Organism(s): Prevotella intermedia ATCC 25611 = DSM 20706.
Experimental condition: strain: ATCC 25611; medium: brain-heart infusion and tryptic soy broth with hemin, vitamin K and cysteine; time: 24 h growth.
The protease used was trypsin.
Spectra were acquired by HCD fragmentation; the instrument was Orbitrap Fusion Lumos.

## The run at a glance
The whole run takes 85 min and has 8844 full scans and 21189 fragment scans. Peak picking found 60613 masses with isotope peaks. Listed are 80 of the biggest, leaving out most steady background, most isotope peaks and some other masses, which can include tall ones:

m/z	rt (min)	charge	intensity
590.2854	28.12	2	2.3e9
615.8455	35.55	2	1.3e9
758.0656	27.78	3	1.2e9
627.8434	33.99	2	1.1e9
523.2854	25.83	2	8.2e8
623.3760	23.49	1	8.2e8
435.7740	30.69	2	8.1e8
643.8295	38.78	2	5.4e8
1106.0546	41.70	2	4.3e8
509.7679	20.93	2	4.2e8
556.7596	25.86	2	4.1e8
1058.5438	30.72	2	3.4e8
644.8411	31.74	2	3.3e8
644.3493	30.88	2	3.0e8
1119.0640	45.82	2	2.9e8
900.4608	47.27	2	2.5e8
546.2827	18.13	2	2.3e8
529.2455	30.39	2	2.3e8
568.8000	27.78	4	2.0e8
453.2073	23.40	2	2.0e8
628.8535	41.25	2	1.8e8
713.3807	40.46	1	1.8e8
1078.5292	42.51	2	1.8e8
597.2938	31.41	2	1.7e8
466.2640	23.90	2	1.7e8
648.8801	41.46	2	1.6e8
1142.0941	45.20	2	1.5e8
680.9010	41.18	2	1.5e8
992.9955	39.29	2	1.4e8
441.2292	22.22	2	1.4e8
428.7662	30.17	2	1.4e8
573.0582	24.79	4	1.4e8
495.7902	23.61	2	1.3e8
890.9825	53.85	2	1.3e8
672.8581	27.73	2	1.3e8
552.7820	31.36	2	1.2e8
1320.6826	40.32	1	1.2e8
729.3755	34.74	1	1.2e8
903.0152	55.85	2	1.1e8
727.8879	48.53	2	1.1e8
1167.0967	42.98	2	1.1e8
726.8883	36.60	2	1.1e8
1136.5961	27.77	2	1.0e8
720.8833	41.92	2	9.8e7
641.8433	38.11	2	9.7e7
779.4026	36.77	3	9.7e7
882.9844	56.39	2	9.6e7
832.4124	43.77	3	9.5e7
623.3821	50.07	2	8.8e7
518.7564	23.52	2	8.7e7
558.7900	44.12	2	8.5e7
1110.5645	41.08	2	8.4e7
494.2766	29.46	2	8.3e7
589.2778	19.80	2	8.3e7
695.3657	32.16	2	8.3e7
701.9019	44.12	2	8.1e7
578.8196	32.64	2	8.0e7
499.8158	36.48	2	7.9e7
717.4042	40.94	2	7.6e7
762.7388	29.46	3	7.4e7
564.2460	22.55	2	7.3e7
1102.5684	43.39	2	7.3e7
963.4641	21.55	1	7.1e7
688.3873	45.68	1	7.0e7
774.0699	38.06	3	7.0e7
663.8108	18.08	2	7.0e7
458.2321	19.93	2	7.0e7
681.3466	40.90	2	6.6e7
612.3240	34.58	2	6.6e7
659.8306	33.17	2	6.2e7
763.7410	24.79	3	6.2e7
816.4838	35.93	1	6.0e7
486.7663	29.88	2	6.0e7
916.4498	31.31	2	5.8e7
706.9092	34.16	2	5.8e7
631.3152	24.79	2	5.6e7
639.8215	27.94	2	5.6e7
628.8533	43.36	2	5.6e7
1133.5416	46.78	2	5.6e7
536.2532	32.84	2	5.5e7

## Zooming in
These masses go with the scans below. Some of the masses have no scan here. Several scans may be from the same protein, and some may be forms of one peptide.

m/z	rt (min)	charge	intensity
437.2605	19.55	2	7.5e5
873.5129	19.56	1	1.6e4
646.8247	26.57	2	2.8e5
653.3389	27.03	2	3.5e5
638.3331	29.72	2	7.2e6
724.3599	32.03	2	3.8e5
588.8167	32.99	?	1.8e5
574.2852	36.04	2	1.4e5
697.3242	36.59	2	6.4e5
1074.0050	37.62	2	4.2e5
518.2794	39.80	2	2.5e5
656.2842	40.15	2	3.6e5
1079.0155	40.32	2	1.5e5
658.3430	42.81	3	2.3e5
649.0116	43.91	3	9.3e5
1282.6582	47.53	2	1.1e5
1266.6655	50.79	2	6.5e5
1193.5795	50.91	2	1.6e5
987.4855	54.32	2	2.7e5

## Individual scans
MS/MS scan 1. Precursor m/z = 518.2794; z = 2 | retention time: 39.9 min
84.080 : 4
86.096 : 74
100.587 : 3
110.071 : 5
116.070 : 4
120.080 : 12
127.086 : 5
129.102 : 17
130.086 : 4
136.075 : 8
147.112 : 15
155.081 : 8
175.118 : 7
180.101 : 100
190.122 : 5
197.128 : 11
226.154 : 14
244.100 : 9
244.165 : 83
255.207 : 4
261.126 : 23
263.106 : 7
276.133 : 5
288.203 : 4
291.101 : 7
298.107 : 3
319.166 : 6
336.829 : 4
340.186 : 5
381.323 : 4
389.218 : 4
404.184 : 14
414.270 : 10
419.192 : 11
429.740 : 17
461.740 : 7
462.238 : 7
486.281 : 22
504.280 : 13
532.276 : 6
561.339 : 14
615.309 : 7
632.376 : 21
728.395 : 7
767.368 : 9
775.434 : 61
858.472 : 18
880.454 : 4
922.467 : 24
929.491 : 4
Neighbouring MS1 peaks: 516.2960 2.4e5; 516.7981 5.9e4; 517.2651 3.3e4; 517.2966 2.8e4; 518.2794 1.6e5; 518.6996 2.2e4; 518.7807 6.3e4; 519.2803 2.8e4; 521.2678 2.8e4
Peptide call: IM[Oxidation]E[Methyl]AFGLPK
ID confidence: 90%
Could also be: -
Protein: Formimidoyltransferase-cyclodeaminase (PI172_0874, A0AAD1F717)
Ions assigned:
  147.112 y1
  244.165 y2
  414.270 y4
  561.339 y5
  632.376 y6
  775.434 y7
  922.467 y8
  461.740 y8++
  261.126 b2
  404.184 b3
  129.102 y1-H2O
  130.086 y1-NH3
  226.154 y2-H2O
  858.472 y8-CH4SO
  429.740 y8-CH4SO++
  197.128 b2-CH4SO
  340.186 b3-CH4SO
  615.309 b6-CH4SO
  728.395 b7-CH4SO
  486.281 parent-CH4SO++
  263.106 internal M[Oxidation]E[Methyl]-CO
  276.133 internal AFG
  291.101 internal M[Oxidation]E[Methyl]
  389.218 internal AFGL
  419.192 internal E[Methyl]AFG
  84.080 imm(K-NH3)
  86.096 imm(L/I)
  120.080 imm(F)
  462.238 y8++ iso1

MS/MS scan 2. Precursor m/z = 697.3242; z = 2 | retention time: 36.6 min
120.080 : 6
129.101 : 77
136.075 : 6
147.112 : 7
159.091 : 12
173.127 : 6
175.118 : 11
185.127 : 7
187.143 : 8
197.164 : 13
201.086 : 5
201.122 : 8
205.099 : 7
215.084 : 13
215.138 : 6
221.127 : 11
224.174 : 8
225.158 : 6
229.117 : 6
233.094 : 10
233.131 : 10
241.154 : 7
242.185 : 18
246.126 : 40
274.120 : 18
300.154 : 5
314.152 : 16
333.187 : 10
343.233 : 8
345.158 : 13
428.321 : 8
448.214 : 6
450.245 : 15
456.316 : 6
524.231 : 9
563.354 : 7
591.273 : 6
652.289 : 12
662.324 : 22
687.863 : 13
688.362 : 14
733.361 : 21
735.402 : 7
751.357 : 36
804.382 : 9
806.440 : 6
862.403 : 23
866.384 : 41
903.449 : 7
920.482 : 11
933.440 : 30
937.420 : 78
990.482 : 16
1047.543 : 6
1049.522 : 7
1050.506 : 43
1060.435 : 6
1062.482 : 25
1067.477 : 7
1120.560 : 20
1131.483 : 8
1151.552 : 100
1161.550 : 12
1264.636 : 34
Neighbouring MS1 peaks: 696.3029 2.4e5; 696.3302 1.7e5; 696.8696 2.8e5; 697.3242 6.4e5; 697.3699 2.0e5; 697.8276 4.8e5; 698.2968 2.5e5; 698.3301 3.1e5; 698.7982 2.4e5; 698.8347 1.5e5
Peptide call: MTVEAEAPDFGAR
ID confidence: 99%
Could also be: -
Protein: Formimidoyltransferase-cyclodeaminase (PI172_0874, A0AAD1F717)
Ions assigned:
  175.118 y1
  450.245 y4
  662.324 y6
  733.361 y7
  862.403 y8
  933.440 y9
  1062.482 y10
  1161.550 y11
  233.094 b2
  215.084 b2-H2O
  314.152 b3-H2O
  205.099 a2
  300.154 internal VEA
  120.080 imm(F)
Likely interfering peptide: KLTLADVQMSMR (2+, m/z 696.87): b2 242.185, b3 343.233, b4 456.316, y4 524.231, y5 652.289, y6 751.357, y7 866.384, y8 937.420, y9 1050.506, y10 1151.552, y11 1264.636

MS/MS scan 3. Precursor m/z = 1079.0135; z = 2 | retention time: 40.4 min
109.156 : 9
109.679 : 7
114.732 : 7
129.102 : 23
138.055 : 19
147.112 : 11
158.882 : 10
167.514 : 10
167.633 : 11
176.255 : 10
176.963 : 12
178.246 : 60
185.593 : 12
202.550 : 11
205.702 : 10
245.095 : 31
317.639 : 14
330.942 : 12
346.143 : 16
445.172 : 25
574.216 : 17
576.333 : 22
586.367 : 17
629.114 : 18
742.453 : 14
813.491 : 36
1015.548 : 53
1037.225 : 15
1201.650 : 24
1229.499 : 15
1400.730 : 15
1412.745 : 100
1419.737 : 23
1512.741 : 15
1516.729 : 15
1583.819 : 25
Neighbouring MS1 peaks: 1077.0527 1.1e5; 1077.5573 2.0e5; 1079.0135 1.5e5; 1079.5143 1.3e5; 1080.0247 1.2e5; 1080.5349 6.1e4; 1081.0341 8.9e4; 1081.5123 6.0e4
Peptide call: [Acetyl]-AMAEEGNPNSVSDAGVGVLAAR
ID confidence: 35%
Could also be: -
Protein: Formimidoyltransferase-cyclodeaminase (PI172_0874, A0AAD1F717), if the peptide is right
Ions assigned:
  586.367 y6
  742.453 y8
  813.491 y9
  1015.548 y11
  1201.650 y13
  1412.745 y15
  1583.819 y17
  245.095 b2
  445.172 b4
  574.216 b5
  1229.499 b12

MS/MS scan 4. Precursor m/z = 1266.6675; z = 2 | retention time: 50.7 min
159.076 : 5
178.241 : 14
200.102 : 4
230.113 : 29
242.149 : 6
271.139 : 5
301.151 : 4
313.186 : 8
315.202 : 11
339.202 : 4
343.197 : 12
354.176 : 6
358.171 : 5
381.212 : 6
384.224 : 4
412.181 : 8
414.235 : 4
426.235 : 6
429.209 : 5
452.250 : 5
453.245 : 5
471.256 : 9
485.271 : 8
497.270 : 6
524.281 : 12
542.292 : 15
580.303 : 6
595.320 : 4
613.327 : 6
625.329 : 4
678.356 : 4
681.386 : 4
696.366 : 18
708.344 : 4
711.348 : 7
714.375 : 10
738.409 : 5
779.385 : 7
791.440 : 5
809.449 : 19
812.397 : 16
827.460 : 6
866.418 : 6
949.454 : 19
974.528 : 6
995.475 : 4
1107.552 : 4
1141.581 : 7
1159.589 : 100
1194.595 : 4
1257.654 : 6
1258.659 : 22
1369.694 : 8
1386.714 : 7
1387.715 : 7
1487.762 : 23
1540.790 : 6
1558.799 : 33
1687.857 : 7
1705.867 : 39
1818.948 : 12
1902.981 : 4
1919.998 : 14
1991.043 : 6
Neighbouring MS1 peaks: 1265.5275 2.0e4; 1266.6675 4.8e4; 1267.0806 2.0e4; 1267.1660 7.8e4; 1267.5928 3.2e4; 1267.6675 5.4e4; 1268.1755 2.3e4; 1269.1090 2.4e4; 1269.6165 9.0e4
Peptide call: SAAIQAATLFATQVPLHTMQASFK
ID confidence: 99%
Could also be: -
Protein: Formimidoyltransferase-cyclodeaminase (PI172_0874, A0AAD1F717)
Ions assigned:
  381.212 y3
  452.250 y4
  580.303 y5
  711.348 y6
  812.397 y7
  949.454 y8
  1159.589 y10
  1258.659 y11
  1386.714 y12
  1487.762 y13
  1558.799 y14
  1705.867 y15
  1818.948 y16
  1919.998 y17
  1991.043 y18
  159.076 b2
  230.113 b3
  343.197 b4
  471.256 b5
  542.292 b6
  613.327 b7
  714.375 b8
  827.460 b9
  974.528 b10
  1141.581 y10-H2O
  1369.694 y12-NH3
  1540.790 y14-H2O
  1687.857 y15-H2O
  1902.981 y17-NH3
  453.245 b5-H2O
  524.281 b6-H2O
  595.320 b7-H2O
  696.366 b8-H2O
  809.449 b9-H2O
  315.202 a4
  1257.654 parent-H2O++
  200.102 internal QA
  242.149 internal IQ
  271.139 internal QAA
  301.151 internal ATQ
  313.186 internal AIQ
  384.224 internal AAIQ
  426.235 internal TQVP
  708.344 internal PLHTMQ
  1387.715 y12 iso1

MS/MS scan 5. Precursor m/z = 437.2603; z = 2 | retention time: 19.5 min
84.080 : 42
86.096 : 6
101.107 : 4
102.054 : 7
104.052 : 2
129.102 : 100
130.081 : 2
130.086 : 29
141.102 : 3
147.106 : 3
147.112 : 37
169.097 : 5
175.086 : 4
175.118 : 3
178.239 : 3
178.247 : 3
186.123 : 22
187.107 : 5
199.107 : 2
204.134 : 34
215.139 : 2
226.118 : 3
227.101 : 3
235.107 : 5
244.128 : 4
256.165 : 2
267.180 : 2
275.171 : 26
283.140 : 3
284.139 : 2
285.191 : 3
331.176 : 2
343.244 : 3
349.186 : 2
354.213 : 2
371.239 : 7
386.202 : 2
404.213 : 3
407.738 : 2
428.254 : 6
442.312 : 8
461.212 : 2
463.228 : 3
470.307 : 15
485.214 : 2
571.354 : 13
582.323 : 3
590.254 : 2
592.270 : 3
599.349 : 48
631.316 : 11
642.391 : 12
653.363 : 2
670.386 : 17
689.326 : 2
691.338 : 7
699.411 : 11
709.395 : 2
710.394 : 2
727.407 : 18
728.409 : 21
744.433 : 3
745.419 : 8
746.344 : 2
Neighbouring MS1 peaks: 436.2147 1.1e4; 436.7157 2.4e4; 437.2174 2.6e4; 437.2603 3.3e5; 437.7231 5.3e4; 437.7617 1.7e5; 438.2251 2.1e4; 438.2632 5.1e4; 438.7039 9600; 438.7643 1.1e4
Peptide call: RTLVEAGK
ID confidence: 99%
Could also be: -
Protein: Formimidoyltransferase-cyclodeaminase (PI172_0874, A0AAD1F717)
Ions assigned:
  147.112 y1
  204.134 y2
  275.171 y3
  404.213 y4
  371.239 b3
  470.307 b4
  599.349 b5
  670.386 b6
  727.407 b7
  129.102 y1-H2O
  130.086 y1-NH3
  186.123 y2-H2O
  187.107 y2-NH3
  386.202 y4-H2O
  354.213 b3-NH3
  582.323 b5-NH3
  653.363 b6-NH3
  709.395 b7-H2O
  343.244 a3
  442.312 a4
  571.354 a5
  642.391 a6
  699.411 a7
  428.254 parent-H2O++
  215.139 internal TL
  84.080 imm(K-NH3)
  86.096 imm(L/I)
  101.107 imm(K)
  102.054 imm(E)

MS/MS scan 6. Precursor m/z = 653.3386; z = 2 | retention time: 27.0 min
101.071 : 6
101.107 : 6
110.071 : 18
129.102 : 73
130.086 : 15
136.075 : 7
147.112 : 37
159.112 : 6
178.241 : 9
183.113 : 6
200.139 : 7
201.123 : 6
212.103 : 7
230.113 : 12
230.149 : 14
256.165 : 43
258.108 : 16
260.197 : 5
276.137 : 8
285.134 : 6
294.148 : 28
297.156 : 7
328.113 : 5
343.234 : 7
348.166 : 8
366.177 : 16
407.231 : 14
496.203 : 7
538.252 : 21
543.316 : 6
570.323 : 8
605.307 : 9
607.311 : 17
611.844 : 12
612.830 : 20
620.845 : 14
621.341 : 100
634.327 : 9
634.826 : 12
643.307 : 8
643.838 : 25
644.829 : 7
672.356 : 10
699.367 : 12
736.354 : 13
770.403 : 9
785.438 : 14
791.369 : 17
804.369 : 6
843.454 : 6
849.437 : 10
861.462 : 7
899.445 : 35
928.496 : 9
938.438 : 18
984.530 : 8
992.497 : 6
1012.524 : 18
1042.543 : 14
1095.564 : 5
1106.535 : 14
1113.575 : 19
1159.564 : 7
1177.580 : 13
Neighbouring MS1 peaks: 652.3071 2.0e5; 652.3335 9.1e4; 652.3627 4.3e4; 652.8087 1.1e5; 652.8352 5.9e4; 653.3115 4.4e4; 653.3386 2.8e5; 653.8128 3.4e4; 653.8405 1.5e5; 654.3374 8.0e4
Peptide call: KANE[Methyl]LEAEIM[Oxidation]K
ID confidence: 90%
Could also be: -
Protein: Formimidoyltransferase-cyclodeaminase (PI172_0874, A0AAD1F717)
Ions assigned:
  147.112 y1
  294.148 y2
  407.231 y3
  607.311 y5
  736.354 y6
  849.437 y7
  992.497 y8
  1106.535 y9
  1177.580 y10
  200.139 b2
  570.323 b5
  699.367 b6
  770.403 b7
  899.445 b8
  1012.524 b9
  1159.564 b10
  129.102 y1-H2O
  130.086 y1-NH3
  230.149 y2-CH4SO
  276.137 y2-H2O
  343.234 y3-CH4SO
  543.316 y5-CH4SO
  672.356 y6-CH4SO
  785.438 y7-CH4SO
  928.496 y8-CH4SO
  1042.543 y9-CH4SO
  1113.575 y10-CH4SO
  183.113 b2-NH3
  297.156 b3-NH3
  1095.564 b10-CH4SO
  101.107 a1
  984.530 a9
  621.341 parent-CH4SO++
  644.829 parent-NH3++

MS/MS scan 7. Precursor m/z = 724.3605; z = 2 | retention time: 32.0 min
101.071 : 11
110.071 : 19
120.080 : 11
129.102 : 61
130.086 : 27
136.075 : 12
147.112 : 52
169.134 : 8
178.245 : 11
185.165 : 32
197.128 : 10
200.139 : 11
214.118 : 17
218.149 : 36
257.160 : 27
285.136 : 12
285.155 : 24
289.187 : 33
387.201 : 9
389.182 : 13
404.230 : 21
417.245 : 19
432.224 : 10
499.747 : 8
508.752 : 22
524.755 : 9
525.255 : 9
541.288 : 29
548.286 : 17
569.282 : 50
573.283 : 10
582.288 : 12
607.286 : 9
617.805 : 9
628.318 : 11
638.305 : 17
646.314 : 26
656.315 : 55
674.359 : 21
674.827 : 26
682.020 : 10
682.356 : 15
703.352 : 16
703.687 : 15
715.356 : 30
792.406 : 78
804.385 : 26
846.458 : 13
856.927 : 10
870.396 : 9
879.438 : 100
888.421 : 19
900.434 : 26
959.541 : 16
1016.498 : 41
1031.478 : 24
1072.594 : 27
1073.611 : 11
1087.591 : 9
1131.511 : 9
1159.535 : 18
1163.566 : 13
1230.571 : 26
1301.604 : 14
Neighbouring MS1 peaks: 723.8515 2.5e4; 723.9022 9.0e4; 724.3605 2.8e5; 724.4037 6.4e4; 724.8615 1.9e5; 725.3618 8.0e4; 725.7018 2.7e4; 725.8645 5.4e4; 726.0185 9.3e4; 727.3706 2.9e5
Peptide call: VGGAFHSPFMQAAK
ID confidence: 99%
Could also be: -
Protein: Malonyl CoA-acyl carrier protein transacylase (fabD, A0A0H5B1Y7)
Ions assigned:
  147.112 y1
  218.149 y2
  289.187 y3
  417.245 y4
  548.286 y5
  792.406 y7
  879.438 y8
  1016.498 y9
  508.752 y9++
  1163.566 y10
  582.288 y10++
  617.805 y11++
  646.314 y12++
  674.827 y13++
  214.118 b3
  285.155 b4
  432.224 b5
  569.282 b6
  656.315 b7
  900.434 b9
  1031.478 b10
  1159.535 b11
  1230.571 b12
  1301.604 b13
  130.086 y1-NH3
  200.139 y2-H2O
  499.747 y9-H2O++
  573.283 y10-H2O++
  638.305 b7-H2O
  129.102 a2
  257.160 a4
  404.230 a5
  541.288 a6
  628.318 a7
  715.356 parent-H2O++
  285.136 internal FH
  101.071 imm(Q)
  110.071 imm(H)
  120.080 imm(F)

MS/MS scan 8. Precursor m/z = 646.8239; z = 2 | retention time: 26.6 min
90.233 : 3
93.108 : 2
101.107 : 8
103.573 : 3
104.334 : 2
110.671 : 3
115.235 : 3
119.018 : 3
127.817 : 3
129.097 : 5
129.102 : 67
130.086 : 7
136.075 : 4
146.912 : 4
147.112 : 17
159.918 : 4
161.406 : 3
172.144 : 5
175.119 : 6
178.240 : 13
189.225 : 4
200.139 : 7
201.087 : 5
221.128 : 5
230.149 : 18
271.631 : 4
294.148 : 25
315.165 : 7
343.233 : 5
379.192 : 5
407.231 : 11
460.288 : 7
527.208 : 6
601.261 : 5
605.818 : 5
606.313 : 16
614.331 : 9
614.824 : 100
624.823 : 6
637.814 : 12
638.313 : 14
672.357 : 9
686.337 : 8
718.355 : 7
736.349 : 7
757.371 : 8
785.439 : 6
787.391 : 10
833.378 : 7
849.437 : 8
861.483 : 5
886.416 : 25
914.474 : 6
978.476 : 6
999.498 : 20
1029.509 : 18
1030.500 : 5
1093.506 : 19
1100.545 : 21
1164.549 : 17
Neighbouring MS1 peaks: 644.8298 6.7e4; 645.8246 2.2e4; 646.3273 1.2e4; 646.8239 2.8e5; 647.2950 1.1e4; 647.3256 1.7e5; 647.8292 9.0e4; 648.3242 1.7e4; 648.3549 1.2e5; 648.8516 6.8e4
Against scan 6, the neutral mass is about 13.03 Da lighter. Shared peaks include scan 6's b2, y1, y2, y3, y6 and y7. Shifted by that mass: scan 6's b6 to 686.337, b7 to 757.371, b8 to 886.416, b9 to 999.498, y9 to 1093.506.
Peptide call: KAN[Deamidated]ELEAEIM[Oxidation]K
ID confidence: 99%
Could also be: -
Protein: Formimidoyltransferase-cyclodeaminase (PI172_0874, A0AAD1F717)
Ions assigned:
  147.112 y1
  294.148 y2
  407.231 y3
  736.349 y6
  849.437 y7
  978.476 y8
  1093.506 y9
  1164.549 y10
  200.139 b2
  315.165 b3
  686.337 b6
  757.371 b7
  379.192 b7++
  886.416 b8
  999.498 b9
  129.102 y1-H2O
  130.086 y1-NH3
  230.149 y2-CH4SO
  343.233 y3-CH4SO
  672.357 y6-CH4SO
  785.439 y7-CH4SO
  1029.509 y9-CH4SO
  1100.545 y10-CH4SO
  101.107 a1
  172.144 a2
  614.824 parent-CH4SO++
  637.814 parent-H2O++
  638.313 parent-NH3++

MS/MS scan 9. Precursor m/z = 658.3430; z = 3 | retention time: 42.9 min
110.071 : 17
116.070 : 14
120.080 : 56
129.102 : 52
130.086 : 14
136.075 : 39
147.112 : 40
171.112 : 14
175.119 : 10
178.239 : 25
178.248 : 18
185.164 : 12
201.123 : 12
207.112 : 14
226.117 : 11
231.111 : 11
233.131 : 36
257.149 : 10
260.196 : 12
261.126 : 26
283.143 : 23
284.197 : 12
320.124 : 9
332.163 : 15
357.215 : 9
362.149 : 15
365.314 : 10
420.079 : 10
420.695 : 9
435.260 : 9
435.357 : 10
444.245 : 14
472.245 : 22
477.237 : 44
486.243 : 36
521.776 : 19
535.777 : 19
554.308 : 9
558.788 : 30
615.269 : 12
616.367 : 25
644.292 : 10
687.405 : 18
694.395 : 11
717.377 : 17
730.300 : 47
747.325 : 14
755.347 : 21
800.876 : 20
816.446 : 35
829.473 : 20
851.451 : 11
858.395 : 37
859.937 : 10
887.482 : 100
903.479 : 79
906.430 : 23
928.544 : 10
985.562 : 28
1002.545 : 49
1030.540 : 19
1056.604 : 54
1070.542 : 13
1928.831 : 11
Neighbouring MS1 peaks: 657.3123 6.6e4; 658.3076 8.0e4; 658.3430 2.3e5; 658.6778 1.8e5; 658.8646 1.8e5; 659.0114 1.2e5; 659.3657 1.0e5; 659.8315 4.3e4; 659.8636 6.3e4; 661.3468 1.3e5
Peptide call: unidentified

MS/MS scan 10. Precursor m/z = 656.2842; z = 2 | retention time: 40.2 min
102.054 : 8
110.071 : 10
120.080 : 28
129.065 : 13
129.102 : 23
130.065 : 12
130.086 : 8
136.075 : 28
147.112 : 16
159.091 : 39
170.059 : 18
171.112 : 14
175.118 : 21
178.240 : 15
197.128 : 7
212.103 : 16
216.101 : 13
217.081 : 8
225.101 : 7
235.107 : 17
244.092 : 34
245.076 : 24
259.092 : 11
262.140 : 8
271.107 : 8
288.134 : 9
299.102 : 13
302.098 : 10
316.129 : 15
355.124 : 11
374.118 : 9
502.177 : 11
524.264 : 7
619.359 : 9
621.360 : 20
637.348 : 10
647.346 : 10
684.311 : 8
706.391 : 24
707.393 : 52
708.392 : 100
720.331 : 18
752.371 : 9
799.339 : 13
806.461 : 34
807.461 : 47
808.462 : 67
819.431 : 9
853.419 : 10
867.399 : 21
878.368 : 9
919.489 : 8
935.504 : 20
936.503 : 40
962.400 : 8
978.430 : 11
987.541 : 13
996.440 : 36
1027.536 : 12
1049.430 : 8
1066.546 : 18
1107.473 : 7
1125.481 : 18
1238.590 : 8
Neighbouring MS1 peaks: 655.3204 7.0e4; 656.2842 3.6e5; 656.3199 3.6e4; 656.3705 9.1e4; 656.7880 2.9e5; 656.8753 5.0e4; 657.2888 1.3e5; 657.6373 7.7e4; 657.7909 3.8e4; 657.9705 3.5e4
Peptide call: WEEFSNWADK
ID confidence: 99%
Could also be: -
Protein: Formimidoyltransferase-cyclodeaminase (PI172_0874, A0AAD1F717)
Ions assigned:
  147.112 y1
  262.140 y2
  720.331 y6
  867.399 y7
  996.440 y8
  1125.481 y9
  316.129 b2
  129.102 y1-H2O
  130.086 y1-NH3
  978.430 y8-H2O
  1107.473 y9-H2O
  288.134 a2
  102.054 imm(E)
  120.080 imm(F)
  159.091 imm(W)
Likely interfering peptide: ADDGTTDLYWR (2+, m/z 656.79): y1 175.118, b3 302.098, y3 524.264, y4 637.348, y5 752.371, y6 853.419

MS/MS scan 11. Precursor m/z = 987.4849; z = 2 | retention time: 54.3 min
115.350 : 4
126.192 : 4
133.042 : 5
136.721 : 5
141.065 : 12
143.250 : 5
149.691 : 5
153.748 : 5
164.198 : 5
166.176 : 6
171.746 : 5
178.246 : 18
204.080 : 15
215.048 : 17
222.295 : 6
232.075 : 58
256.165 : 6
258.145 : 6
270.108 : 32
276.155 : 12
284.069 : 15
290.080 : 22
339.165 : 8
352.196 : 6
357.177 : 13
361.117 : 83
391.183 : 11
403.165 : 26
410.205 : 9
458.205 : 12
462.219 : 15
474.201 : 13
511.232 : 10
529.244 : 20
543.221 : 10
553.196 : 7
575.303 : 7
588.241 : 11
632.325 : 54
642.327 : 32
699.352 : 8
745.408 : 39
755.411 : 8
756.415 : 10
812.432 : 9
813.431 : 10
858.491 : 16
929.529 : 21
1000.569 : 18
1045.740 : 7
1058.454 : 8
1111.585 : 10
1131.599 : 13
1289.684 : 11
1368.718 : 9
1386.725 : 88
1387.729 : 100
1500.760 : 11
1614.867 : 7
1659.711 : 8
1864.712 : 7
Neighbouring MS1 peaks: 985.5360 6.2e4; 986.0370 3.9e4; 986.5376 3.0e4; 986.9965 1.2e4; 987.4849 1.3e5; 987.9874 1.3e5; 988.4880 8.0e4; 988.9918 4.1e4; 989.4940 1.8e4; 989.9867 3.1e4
Peptide call: AC[Carbamidomethyl]ELNPGTMAAIIGLADEK
ID confidence: 99%
Could also be: -
Protein: Malonyl CoA-acyl carrier protein transacylase (fabD, A0A0H5B1Y7)
Ions assigned:
  276.155 y2
  391.183 y3
  462.219 y4
  575.303 y5
  632.325 y6
  745.408 y7
  858.491 y8
  929.529 y9
  1000.569 y10
  1131.599 y11
  1289.684 y13
  1386.725 y14
  1500.760 y15
  232.075 b2
  361.117 b3
  474.201 b4
  588.241 b5
  258.145 y2-H2O
  1368.718 y14-H2O
  204.080 a2
  256.165 internal AAI
  290.080 internal C[Carbamidomethyl]E
  339.165 internal ELN-H2O
  357.177 internal ELN
  403.165 internal C[Carbamidomethyl]EL
  458.205 internal PGTMA
  529.244 internal PGTMAA
  133.042 imm(C(cam))
  1387.729 y14 iso1

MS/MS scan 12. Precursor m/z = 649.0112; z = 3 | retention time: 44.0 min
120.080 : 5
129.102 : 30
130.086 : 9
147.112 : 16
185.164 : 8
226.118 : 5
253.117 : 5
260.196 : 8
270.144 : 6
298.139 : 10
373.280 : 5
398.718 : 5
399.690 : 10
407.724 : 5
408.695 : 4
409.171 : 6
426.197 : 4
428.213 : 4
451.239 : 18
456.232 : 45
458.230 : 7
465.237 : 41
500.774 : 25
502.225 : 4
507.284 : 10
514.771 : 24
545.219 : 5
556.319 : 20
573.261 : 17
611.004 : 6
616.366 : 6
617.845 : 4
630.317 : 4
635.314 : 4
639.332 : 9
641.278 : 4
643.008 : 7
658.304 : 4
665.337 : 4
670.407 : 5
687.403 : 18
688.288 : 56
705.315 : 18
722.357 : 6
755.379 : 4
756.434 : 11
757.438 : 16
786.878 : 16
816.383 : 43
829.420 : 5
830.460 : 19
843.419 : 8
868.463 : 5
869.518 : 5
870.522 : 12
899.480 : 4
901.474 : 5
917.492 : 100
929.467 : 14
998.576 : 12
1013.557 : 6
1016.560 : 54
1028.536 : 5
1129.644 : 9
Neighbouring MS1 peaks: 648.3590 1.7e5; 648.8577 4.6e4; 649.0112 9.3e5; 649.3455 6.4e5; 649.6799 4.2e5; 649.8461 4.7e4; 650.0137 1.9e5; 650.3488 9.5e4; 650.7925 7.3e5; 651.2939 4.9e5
Peptide call: DRETADKLVSE[Methyl]ANELIK
ID confidence: 90%
Could also be: -
Protein: Formimidoyltransferase-cyclodeaminase (PI172_0874, A0AAD1F717)
Ions assigned:
  147.112 y1
  260.196 y2
  373.280 y3
  616.366 y5
  687.403 y6
  830.460 y7
  917.492 y8
  1016.560 y9
  1129.644 y10
  502.225 b4
  573.261 b5
  688.288 b6
  816.383 b7
  408.695 b7++
  929.467 b8
  465.237 b8++
  1028.536 b9
  514.771 b9++
  665.337 b12++
  722.357 b13++
  786.878 b14++
  843.419 b15++
  129.102 y1-H2O
  130.086 y1-NH3
  899.480 y8-H2O
  556.319 y10-H2O++
  399.690 b7-H2O++
  456.232 b8-H2O++
  901.474 a8
  643.008 parent-H2O+++
  428.213 internal ANEL

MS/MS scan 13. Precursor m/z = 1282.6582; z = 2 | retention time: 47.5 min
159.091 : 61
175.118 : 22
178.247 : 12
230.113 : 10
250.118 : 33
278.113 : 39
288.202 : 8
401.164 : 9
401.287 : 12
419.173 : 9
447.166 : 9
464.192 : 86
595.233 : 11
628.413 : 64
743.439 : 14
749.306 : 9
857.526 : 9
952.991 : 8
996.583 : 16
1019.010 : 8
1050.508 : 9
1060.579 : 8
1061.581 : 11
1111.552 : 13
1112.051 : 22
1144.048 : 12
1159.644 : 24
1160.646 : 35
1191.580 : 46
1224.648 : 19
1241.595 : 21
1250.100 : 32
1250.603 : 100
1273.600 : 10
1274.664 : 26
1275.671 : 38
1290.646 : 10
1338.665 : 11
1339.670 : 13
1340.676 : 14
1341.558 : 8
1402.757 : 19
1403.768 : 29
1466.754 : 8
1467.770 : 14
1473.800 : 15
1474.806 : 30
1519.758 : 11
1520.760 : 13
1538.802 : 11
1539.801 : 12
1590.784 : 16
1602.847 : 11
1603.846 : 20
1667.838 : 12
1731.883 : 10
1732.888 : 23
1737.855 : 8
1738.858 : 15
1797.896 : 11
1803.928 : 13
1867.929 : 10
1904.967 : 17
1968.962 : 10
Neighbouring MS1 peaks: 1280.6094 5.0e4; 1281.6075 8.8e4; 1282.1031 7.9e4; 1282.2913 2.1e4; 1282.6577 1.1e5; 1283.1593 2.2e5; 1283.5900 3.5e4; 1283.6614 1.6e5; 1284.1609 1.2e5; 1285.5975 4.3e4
Peptide call: unknown

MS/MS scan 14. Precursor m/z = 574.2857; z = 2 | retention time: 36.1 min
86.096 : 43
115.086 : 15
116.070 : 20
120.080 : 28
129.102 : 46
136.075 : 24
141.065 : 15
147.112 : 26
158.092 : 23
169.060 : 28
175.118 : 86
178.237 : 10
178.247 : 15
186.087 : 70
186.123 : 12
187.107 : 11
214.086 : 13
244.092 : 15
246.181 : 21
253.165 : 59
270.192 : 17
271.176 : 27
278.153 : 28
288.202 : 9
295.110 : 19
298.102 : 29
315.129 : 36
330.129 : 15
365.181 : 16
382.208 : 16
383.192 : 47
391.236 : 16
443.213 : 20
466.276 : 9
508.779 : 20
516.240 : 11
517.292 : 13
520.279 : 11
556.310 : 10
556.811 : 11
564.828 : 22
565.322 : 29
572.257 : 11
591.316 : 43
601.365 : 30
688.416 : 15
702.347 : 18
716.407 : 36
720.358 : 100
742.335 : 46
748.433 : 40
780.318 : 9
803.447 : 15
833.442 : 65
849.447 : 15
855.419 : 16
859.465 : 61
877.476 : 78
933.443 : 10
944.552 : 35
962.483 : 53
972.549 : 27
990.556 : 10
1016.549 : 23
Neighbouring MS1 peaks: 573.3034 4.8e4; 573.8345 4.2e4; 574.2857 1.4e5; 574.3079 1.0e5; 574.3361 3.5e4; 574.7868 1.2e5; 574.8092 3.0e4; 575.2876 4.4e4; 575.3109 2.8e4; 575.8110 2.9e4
Peptide call: ANELEAEIMK
ID confidence: 99%
Could also be: -
Protein: Formimidoyltransferase-cyclodeaminase (PI172_0874, A0AAD1F717)
Ions assigned:
  147.112 y1
  278.153 y2
  391.236 y3
  520.279 y4
  591.316 y5
  720.358 y6
  833.442 y7
  962.483 y8
  186.087 b2
  315.129 b3
  129.102 y1-H2O
  702.347 y6-H2O
  169.060 b2-NH3
  298.102 b3-NH3
  158.092 a2
  330.129 internal EAE
  443.213 internal ELEA
  86.096 imm(L/I)

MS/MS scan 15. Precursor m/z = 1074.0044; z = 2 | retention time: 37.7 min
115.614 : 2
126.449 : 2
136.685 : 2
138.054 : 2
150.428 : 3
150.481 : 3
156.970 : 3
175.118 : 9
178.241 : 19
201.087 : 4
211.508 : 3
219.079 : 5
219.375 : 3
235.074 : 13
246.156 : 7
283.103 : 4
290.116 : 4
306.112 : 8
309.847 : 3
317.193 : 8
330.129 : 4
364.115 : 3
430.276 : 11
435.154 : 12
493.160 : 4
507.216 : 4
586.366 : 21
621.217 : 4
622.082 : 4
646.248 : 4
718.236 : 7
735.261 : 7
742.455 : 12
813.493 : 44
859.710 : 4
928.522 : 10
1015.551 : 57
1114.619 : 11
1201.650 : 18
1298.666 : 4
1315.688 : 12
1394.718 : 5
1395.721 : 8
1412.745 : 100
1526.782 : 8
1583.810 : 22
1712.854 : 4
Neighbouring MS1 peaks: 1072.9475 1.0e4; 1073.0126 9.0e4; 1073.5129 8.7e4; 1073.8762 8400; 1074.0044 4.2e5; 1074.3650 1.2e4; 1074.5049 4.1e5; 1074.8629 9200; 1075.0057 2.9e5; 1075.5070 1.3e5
Peptide call: AM[Dioxidation]AEEGNPNSVSDAGVGVLAAR
ID confidence: 90%
Could also be: -
Protein: Formimidoyltransferase-cyclodeaminase (PI172_0874, A0AAD1F717)
Ions assigned:
  175.118 y1
  246.156 y2
  317.193 y3
  430.276 y4
  586.366 y6
  742.455 y8
  813.493 y9
  928.522 y10
  1015.551 y11
  1114.619 y12
  1201.650 y13
  1315.688 y14
  1412.745 y15
  1526.782 y16
  1583.810 y17
  1712.854 y18
  235.074 b2
  306.112 b3
  435.154 b4
  621.217 b6
  735.261 b7
  1298.666 y14-NH3
  1395.721 y15-NH3
  718.236 b7-NH3
  201.087 internal AE
  330.129 internal AEE
  364.115 internal M[Dioxidation]AE
  493.160 internal M[Dioxidation]AEE

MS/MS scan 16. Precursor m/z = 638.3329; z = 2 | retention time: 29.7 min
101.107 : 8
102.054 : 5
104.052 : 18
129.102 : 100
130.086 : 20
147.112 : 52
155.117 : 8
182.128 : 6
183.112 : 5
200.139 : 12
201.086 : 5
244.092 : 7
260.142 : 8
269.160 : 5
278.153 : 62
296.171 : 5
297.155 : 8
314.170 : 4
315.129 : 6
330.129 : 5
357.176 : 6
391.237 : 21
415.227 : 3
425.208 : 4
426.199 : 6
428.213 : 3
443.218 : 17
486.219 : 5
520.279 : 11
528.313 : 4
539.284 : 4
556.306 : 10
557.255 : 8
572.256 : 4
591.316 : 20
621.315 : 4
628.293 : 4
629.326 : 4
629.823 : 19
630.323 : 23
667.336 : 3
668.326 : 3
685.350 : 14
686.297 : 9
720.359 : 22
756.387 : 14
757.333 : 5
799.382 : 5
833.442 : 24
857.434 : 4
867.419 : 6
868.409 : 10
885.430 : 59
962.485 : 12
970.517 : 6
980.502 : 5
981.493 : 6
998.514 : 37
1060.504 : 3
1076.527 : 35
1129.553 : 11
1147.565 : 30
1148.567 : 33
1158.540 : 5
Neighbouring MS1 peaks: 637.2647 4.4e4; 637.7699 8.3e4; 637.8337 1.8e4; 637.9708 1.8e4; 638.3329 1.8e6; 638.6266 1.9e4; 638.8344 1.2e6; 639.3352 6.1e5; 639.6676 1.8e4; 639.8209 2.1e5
Relative to scan 14, this peptide measures about 128.09 Da heavier. Recurring here: scan 14's y1, y2, y3, y4, y5, y6, y7 and y8.
Peptide call: KANELEAEIMK
ID confidence: 99%
Could also be: -
Protein: Formimidoyltransferase-cyclodeaminase (PI172_0874, A0AAD1F717)
Ions assigned:
  147.112 y1
  278.153 y2
  391.237 y3
  520.279 y4
  591.316 y5
  720.359 y6
  833.442 y7
  962.485 y8
  1076.527 y9
  1147.565 y10
  200.139 b2
  556.306 b5
  685.350 b6
  756.387 b7
  885.430 b8
  998.514 b9
  1129.553 b10
  129.102 y1-H2O
  130.086 y1-NH3
  260.142 y2-H2O
  182.128 b2-H2O
  183.112 b2-NH3
  296.171 b3-H2O
  297.155 b3-NH3
  426.199 b4-NH3
  539.284 b5-NH3
  667.336 b6-H2O
  668.326 b6-NH3
  867.419 b8-H2O
  868.409 b8-NH3
  980.502 b9-H2O
  981.493 b9-NH3
  101.107 a1
  528.313 a5
  857.434 a8
  970.517 a9
  629.326 parent-H2O++
  629.823 parent-NH3++
  201.086 internal EA
  244.092 internal NE
  314.170 internal LEA
  315.129 internal ANE
  330.129 internal EAE
  357.176 internal NEL
  428.213 internal ANEL
  486.219 internal NELE
  102.054 imm(E)
  104.052 imm(M)
  630.323 parent-NH3++ iso1
  1148.567 y10 iso1

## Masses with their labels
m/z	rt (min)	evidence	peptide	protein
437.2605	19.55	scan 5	RTLVEAGK	Formimidoyltransferase-cyclodeaminase (A0AAD1F717)
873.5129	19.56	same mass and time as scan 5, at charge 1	RTLVEAGK	Formimidoyltransferase-cyclodeaminase (A0AAD1F717)
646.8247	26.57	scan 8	KAN[Deamidated]ELEAEIM[Oxidation]K	Formimidoyltransferase-cyclodeaminase (A0AAD1F717)
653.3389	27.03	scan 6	KANE[Methyl]LEAEIM[Oxidation]K	Formimidoyltransferase-cyclodeaminase (A0AAD1F717)
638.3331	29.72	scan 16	KANELEAEIMK	Formimidoyltransferase-cyclodeaminase (A0AAD1F717)
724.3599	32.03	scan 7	VGGAFHSPFMQAAK	fabD
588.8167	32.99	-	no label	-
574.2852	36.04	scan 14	ANELEAEIMK	Formimidoyltransferase-cyclodeaminase (A0AAD1F717)
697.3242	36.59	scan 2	MTVEAEAPDFGAR	Formimidoyltransferase-cyclodeaminase (A0AAD1F717)
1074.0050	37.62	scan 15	AM[Dioxidation]AEEGNPNSVSDAGVGVLAAR	Formimidoyltransferase-cyclodeaminase (A0AAD1F717)
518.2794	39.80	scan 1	IM[Oxidation]E[Methyl]AFGLPK	Formimidoyltransferase-cyclodeaminase (A0AAD1F717)
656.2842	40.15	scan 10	WEEFSNWADK	Formimidoyltransferase-cyclodeaminase (A0AAD1F717)
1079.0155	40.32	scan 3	[Acetyl]-AMAEEGNPNSVSDAGVGVLAAR (only a guess)	Formimidoyltransferase-cyclodeaminase (A0AAD1F717), if the peptide is right
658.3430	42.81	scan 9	no label	-
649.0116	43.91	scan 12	DRETADKLVSE[Methyl]ANELIK	Formimidoyltransferase-cyclodeaminase (A0AAD1F717)
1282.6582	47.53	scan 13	no label	-
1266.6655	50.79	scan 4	SAAIQAATLFATQVPLHTMQASFK	Formimidoyltransferase-cyclodeaminase (A0AAD1F717)
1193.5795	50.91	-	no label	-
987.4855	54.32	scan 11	AC[Carbamidomethyl]ELNPGTMAAIIGLADEK	fabD

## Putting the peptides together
- Scans 1, 2, 4, 5, 6, 8, 10, 12, 14, 15 and 16: 9 peptides of Formimidoyltransferase-cyclodeaminase (PI172_0874, A0AAD1F717). These scans cover residues 166-178, 312-319, 425-434, 456-464, 474-497, 504-525 and 544-571 of its 577 residues. Scan 3 may belong here too.
- Scans 7 and 11: 2 peptides of Malonyl CoA-acyl carrier protein transacylase (fabD, A0A0H5B1Y7). These scans cover residues 120-138 and 193-206 of its 295 residues.